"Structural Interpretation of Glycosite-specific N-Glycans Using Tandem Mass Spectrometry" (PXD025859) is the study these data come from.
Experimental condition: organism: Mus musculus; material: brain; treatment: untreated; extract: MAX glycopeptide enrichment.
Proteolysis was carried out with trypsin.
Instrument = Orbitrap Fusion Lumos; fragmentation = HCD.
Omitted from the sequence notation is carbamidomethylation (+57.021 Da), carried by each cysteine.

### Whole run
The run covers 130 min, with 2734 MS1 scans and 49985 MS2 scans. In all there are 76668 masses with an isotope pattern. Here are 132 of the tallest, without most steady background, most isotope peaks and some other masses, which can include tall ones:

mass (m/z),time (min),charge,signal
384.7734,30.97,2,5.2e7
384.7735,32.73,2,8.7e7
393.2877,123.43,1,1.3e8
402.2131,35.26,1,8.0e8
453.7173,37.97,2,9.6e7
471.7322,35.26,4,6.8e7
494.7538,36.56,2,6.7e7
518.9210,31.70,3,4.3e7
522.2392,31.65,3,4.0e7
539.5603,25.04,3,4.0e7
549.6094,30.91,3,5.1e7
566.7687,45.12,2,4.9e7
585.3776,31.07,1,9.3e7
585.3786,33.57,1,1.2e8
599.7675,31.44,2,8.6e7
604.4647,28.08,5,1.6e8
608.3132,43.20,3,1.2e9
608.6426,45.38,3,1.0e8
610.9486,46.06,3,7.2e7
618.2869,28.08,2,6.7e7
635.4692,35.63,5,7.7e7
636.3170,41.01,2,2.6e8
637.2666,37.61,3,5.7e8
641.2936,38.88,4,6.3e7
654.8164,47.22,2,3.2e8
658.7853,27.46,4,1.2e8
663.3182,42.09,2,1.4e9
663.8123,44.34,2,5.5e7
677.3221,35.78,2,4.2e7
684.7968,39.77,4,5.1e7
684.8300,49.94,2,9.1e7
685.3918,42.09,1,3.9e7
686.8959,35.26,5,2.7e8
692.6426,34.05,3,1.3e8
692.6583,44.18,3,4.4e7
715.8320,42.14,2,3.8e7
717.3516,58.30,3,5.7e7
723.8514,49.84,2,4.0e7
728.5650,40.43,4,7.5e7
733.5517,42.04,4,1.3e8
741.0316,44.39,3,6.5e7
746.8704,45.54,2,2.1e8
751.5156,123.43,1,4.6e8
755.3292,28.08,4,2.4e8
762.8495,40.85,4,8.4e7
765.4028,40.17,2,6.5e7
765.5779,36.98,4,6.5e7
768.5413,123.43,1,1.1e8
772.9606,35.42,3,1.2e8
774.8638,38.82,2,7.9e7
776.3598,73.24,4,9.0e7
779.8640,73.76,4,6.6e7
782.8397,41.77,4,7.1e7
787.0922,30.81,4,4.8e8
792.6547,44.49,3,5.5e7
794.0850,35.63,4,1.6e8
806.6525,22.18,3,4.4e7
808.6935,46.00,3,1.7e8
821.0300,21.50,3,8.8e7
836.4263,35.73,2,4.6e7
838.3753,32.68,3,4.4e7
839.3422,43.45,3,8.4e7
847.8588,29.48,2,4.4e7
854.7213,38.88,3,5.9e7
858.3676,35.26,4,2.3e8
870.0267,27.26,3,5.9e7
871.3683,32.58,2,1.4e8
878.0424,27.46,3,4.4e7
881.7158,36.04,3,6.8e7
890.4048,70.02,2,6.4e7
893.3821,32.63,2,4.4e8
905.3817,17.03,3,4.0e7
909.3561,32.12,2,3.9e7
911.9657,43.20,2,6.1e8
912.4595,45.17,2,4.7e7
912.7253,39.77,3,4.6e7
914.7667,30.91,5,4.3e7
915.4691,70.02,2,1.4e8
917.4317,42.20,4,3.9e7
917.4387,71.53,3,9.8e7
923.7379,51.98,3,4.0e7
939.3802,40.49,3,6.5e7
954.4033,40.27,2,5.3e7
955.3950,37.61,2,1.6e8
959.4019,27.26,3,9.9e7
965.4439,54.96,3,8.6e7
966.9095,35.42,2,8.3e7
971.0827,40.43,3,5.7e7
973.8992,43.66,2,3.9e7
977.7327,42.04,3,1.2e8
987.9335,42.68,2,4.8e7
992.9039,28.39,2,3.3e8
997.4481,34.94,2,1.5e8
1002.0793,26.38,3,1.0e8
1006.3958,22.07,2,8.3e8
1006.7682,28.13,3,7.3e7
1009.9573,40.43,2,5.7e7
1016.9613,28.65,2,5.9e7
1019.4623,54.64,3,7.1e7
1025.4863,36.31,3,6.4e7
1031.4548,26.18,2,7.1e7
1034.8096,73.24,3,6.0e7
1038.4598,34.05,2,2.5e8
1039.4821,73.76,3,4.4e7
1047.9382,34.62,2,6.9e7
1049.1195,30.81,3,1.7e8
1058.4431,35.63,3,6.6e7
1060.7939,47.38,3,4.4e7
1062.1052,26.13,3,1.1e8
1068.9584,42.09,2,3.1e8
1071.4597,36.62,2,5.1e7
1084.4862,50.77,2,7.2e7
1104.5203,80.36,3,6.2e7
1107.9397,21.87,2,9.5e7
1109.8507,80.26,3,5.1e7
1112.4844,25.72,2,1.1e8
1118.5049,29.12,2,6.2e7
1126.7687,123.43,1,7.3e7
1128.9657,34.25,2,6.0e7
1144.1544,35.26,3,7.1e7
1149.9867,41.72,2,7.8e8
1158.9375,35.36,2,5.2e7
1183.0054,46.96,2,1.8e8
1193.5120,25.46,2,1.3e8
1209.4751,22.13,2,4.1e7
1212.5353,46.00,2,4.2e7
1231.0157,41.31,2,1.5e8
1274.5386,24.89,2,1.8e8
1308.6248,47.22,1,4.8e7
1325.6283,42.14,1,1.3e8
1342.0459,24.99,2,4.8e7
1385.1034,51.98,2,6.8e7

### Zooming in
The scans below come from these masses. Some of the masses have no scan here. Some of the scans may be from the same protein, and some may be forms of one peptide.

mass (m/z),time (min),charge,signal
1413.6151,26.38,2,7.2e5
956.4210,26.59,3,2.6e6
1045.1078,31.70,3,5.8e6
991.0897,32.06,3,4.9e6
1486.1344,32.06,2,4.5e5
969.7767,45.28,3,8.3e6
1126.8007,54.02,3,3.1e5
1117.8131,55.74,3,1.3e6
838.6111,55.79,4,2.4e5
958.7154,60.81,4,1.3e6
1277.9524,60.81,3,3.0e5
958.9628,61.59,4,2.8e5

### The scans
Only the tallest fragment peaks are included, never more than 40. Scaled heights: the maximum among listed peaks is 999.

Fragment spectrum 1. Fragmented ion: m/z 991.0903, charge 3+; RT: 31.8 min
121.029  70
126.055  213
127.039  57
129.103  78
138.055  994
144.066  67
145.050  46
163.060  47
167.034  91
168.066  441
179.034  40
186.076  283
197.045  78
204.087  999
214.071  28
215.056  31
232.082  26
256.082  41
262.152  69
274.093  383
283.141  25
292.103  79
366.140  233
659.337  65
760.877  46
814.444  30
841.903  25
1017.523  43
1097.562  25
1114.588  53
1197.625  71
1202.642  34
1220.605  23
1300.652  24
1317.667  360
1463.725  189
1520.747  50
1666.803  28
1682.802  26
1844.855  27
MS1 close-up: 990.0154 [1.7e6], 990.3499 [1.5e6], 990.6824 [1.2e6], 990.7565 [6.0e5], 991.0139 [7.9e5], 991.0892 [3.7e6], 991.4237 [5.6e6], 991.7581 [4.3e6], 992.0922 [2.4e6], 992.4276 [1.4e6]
First choice: DGKPLLN[+1856.6556]DSR
Posterior probability: 90%
Protein: Hepatic and glial cell adhesion molecule (Hepacam, Q640R3)
Annotation: {"HexNAc oxonium": 204.087, "HexNAc fragment oxonium": 138.055, "HexNAc-2H2O oxonium": 168.066, "NeuAc-H2O oxonium": 274.093, "Y1": 1317.667, "HexNAc-H2O oxonium": 186.076, "HexHexNAc oxonium": 366.140, "Y1+Fuc": 1463.725, "NeuAc oxonium": 292.103, "y2": 262.152, "HexNAc fragment oxonium": 144.066, "Y1^2": 659.337, "Y0": 1114.588, "Y2": 1520.747, "Y2^2": 760.877, "y7": 814.444, "Y2+Fuc": 1666.803, "Y4": 1844.855, "Y3": 1682.802, "Y3^2": 841.903, "b3-H2O": 283.141}

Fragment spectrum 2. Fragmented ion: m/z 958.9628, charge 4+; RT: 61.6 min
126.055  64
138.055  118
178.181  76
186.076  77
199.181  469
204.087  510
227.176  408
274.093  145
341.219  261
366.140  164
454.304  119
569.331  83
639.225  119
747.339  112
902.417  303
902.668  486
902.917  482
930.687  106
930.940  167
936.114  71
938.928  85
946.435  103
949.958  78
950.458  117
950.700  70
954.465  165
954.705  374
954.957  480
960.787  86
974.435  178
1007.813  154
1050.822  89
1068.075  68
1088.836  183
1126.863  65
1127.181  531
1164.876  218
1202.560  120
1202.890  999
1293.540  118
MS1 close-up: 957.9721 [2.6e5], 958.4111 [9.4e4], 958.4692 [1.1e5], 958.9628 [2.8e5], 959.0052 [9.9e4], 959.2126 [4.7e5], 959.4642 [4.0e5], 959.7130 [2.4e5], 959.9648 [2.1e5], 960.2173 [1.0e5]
First choice: IINLDNESQTTSSSNN[+0.9840]EKPEQEKEEDIAVLAEEK
Posterior probability: 10%
Alternative assignments: IINLDNESQTTSSSN[+0.9840]NEKPEQEKEEDIAVLAEEK, probability 10%; IINLDN[+0.9840]ESQTTSSSNNEKPEQEKEEDIAVLAEEK, probability 10%; IINLDNESQTTSSSNNEKPEQEKEEDIAVLAEEK with an M+1 precursor, probability 10%
Protein: WD repeat-containing protein 48 (Wdr48, Q8BH57), if the peptide is right
Annotation (top candidate): {"y32^3": 1202.890, "y30^3": 1127.181, "y32^4 M+1": 902.668, "y32^4 M+2": 902.917, "precursor-NH3^4 M+1": 954.957, "a2": 199.181, "b2": 227.176, "precursor-NH3^4": 954.705, "y32^4": 902.417, "b3": 341.219, "y31^3": 1164.876, "y29^3": 1088.836, "y33^4 M+1": 930.940, "precursor-H2O^4": 954.465, "y27^3": 1007.813, "b4": 454.304, "y33^4": 930.687, "y28^3": 1050.822, "b5": 569.331, "y25^3": 936.114}

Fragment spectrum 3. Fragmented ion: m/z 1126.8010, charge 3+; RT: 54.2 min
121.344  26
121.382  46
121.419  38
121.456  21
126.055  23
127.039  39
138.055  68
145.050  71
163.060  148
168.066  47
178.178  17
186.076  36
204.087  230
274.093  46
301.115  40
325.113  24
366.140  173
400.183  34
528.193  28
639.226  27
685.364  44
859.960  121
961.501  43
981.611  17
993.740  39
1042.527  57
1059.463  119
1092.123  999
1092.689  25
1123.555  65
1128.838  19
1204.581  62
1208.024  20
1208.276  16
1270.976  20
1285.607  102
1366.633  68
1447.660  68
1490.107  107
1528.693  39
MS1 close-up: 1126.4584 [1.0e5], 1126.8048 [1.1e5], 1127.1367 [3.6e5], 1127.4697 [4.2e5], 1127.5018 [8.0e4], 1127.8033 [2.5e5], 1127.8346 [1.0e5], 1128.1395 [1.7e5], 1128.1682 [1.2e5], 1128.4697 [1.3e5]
First choice: DGQVPEVLGCGCDPHGSISSQCDAAGQCQCK with an M+1 precursor
Posterior probability: 15%
Alternative assignments: DGQVPEVLGCGCDPHGSISSQ[+0.9840]CDAAGQCQCK, probability 10%; DGQVPEVLGCGCDPHGSISSQCDAAGQ[+0.9840]CQCK, probability 10%; DGQVPEVLGCGCDPHGSISSQCDAAGQCQ[+0.9840]CK, probability 10%
Protein: Basement membrane-specific heparan sulfate proteoglycan core protein (Hspg2, E9PZ16), if the peptide is right
Annotation (top candidate): {"b3": 301.115, "b4": 400.183}

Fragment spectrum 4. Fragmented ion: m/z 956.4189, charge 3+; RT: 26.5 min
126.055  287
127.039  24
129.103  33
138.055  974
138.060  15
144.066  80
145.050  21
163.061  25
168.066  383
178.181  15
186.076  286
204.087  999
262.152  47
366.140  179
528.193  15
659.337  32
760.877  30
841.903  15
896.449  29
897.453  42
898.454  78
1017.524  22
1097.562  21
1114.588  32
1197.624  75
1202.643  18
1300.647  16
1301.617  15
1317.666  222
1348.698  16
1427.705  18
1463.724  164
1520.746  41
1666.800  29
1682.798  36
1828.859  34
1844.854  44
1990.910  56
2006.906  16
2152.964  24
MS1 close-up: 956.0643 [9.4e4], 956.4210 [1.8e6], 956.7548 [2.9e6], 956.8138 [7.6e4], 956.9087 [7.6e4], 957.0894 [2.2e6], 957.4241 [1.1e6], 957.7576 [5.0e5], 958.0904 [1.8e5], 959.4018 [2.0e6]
First choice: none found

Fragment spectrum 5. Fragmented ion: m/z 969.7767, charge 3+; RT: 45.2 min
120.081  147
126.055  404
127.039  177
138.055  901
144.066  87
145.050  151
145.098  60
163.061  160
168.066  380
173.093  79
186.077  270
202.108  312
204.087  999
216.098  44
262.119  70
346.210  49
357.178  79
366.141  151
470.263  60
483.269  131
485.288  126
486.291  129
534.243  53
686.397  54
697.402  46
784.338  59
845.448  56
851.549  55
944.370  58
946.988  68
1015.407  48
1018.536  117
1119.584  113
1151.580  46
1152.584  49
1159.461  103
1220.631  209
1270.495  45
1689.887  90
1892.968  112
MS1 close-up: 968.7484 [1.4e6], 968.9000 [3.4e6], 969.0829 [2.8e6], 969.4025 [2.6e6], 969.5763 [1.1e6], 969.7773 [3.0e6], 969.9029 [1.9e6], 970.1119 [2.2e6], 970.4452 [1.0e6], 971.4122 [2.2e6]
First choice: LEN[+1216.4229]ITTGTYTIHAQK with an M+1 precursor
Posterior probability: 90%
Protein: BOS complex subunit NOMO1 (Nomo1, Q6GQT9) (or a close relative)
Annotation: {"HexNAc oxonium": 204.087, "HexNAc fragment oxonium": 138.055, "HexNAc-2H2O oxonium": 168.066, "HexNAc-H2O oxonium": 186.077, "y11": 1220.631, "HexHexNAc oxonium": 366.141, "y4": 483.269, "y9": 1018.536, "y10": 1119.584, "Y1": 1892.968, "Y0": 1689.887, "HexNAc fragment oxonium": 144.066, "b3": 357.178, "Y1^2": 946.988, "b4": 470.263, "Y0^2": 845.448, "y3": 346.210, "y6": 697.402}

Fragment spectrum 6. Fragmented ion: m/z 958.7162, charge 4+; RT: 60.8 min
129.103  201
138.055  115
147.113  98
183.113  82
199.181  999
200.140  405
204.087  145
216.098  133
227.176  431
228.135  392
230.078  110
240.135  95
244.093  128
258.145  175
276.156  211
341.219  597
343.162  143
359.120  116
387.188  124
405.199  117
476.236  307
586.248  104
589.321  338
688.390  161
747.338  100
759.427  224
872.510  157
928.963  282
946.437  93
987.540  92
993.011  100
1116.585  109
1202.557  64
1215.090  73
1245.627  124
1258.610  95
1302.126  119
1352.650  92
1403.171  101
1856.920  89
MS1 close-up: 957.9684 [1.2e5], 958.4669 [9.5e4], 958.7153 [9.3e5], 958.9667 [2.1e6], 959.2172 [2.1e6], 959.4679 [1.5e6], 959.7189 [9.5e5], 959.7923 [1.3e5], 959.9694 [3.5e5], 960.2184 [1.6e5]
First choice: IINLDNESQTTSSSNNEKPEQEKEEDIAVLAEEK
Posterior probability: 99%
Protein: WD repeat-containing protein 48 (Wdr48, Q8BH57)
Annotation: {"a2": 199.181, "b3": 341.219, "b2": 227.176, "int(IN-CO)": 200.140, "int(IN)": 228.135, "y5": 589.321, "y4": 476.236, "y16^2": 928.963, "y7": 759.427, "y2": 276.156, "y1-H2O": 129.103, "y2-H2O": 258.145, "y6": 688.390, "y8": 872.510, "int(NLD)": 343.162, "int(SQ)": 216.098, "int(NE)": 244.093, "y3-H2O": 387.188, "y11": 1245.627, "y23^2": 1302.126, "y3": 405.199, "int(DNE)": 359.120, "int(DN)": 230.078, "y10": 1116.585, "y25^2": 1403.171, "y17^2": 993.011, "y1": 147.113, "y22^2": 1258.610, "y9": 987.540, "y24^2": 1352.650, "y16": 1856.920, "y21^2": 1215.090, "y32^3": 1202.557}

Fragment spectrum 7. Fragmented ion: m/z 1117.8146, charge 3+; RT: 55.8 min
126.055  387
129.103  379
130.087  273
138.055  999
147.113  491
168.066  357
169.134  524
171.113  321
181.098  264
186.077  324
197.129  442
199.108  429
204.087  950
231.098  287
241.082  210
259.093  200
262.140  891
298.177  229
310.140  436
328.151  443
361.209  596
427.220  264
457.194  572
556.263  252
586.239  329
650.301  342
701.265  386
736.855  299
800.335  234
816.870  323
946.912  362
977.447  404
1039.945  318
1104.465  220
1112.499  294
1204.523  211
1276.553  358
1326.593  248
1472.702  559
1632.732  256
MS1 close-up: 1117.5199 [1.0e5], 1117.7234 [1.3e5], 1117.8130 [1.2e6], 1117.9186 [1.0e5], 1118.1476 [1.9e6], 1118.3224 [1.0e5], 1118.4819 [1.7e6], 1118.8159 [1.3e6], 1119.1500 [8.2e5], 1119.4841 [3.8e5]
First choice: VPTEEEDGSSLEADMECPNQRPTESSDVDK
Posterior probability: 99%
Protein: Heat shock protein 105 kDa (Hsph1, Q61699)
Annotation: {"y2": 262.140, "y3": 361.209, "int(PTEE)": 457.194, "y13": 1472.702, "a2": 169.134, "y1": 147.113, "int(PTE)": 328.151, "b2": 197.129, "int(PTE-H2O)": 310.140, "int(PT)": 199.108, "y9": 977.447, "int(PTEEED)": 701.265, "y1-H2O": 129.103, "y16^2": 946.912, "y23^2": 1276.553, "y6": 650.301, "int(PTEEE)": 586.239, "y14^2": 816.870, "int(PT-CO)": 171.113, "y18^2": 1039.945, "y13^2": 736.855, "int(TE)": 231.098, "y1-NH3": 130.087, "int(PT-H2O)": 181.098, "b4": 427.220, "y14": 1632.732, "b5": 556.263, "b7": 800.335, "b3": 298.177, "y19^2": 1104.465, "y21^2": 1204.523, "int(EE-H2O)": 241.082, "int(EE)": 259.093}

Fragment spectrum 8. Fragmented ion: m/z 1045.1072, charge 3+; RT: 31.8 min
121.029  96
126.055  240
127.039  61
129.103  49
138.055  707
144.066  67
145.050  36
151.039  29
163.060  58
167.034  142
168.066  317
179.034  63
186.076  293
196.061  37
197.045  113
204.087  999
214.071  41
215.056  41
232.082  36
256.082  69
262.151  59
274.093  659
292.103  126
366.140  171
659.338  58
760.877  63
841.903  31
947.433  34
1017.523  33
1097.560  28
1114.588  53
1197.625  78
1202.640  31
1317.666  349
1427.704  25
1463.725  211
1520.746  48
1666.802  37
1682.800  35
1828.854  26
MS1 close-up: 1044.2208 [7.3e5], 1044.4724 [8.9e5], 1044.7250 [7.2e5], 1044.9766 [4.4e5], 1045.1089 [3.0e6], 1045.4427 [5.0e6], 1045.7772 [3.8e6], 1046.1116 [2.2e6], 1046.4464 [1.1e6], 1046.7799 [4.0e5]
First choice: none found

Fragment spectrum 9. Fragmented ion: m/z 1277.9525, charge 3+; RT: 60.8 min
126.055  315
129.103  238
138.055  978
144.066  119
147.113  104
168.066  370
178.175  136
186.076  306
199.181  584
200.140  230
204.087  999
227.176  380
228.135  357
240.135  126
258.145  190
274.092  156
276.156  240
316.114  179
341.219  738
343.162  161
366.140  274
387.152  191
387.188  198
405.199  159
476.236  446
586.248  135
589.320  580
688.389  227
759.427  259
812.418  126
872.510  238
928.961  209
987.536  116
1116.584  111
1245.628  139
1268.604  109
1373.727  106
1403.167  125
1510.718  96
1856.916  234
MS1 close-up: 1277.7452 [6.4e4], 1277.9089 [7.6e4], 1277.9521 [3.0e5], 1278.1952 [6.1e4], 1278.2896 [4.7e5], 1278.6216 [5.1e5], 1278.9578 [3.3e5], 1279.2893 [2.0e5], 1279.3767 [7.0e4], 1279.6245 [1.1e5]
The same neutral mass as scan 6, at another charge and at about the same time. Shared peaks include that scan's y7, y8, y9, y10, y11, y16, y16^2 and y25^2.
First choice: IINLDNESQTTSSSNNEKPEQEKEEDIAVLAEEK
Posterior probability: 99%
Protein: WD repeat-containing protein 48 (Wdr48, Q8BH57)
Annotation: {"b3": 341.219, "a2": 199.181, "y5": 589.320, "y4": 476.236, "b2": 227.176, "int(IN)": 228.135, "y7": 759.427, "y2": 276.156, "y1-H2O": 129.103, "y8": 872.510, "y16": 1856.916, "int(IN-CO)": 200.140, "y6": 688.389, "y16^2": 928.961, "y3-H2O": 387.188, "int(EQE)": 387.152, "y2-H2O": 258.145, "int(NLD)": 343.162, "y3": 405.199, "y11": 1245.628, "b7": 812.418, "y25^2": 1403.167, "y9": 987.536, "y10": 1116.584, "y12": 1373.727, "y1": 147.113, "y27^2": 1510.718}

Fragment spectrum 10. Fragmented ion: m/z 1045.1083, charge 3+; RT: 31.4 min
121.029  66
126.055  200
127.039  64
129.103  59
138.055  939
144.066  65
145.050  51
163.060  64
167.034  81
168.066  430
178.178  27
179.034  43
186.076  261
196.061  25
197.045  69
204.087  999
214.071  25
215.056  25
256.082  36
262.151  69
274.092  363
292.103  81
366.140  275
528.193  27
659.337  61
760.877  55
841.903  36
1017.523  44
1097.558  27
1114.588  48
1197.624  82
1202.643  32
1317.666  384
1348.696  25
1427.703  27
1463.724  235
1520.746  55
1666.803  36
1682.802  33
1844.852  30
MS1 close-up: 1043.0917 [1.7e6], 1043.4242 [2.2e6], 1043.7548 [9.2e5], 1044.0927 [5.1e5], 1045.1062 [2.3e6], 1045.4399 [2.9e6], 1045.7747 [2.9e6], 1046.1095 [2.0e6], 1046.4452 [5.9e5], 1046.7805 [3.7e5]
First choice: unidentified

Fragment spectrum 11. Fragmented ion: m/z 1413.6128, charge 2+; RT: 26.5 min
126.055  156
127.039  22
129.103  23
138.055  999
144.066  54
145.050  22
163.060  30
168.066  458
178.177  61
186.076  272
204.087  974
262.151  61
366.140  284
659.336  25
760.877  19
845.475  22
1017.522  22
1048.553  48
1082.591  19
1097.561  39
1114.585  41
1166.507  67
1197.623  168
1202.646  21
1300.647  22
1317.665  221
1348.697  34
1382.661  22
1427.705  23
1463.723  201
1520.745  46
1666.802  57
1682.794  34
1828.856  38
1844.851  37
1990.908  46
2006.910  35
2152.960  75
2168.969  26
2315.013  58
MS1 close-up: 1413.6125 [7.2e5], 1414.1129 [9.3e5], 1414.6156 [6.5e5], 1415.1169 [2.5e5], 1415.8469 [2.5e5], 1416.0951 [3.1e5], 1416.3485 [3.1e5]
First choice: no reliable match

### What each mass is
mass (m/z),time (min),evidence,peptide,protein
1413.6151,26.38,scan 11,no label,-
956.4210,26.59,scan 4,no label,-
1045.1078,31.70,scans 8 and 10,no label,-
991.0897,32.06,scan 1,DGKPLLN[+1856.6556]DSR,Hepacam
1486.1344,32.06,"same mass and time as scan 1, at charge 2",DGKPLLN[+1856.6556]DSR,Hepacam
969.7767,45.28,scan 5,LEN[+1216.4229]ITTGTYTIHAQK with an M+1 precursor,Nomo1 (or a close relative)
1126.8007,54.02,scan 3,DGQVPEVLGCGCDPHGSISSQCDAAGQCQCK with an M+1 precursor (only a guess),"Hspg2, if the peptide is right"
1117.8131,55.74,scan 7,VPTEEEDGSSLEADMECPNQRPTESSDVDK,Hsph1
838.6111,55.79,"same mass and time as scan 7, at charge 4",VPTEEEDGSSLEADMECPNQRPTESSDVDK,Hsph1
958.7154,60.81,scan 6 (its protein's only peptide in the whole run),IINLDNESQTTSSSNNEKPEQEKEEDIAVLAEEK,Wdr48 (rests on one peptide)
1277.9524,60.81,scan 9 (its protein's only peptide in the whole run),IINLDNESQTTSSSNNEKPEQEKEEDIAVLAEEK,Wdr48 (rests on one peptide)
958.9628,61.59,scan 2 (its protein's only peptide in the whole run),IINLDNESQTTSSSNN[+0.9840]EKPEQEKEEDIAVLAEEK (only a guess),"Wdr48, if the peptide is right (rests on one peptide)"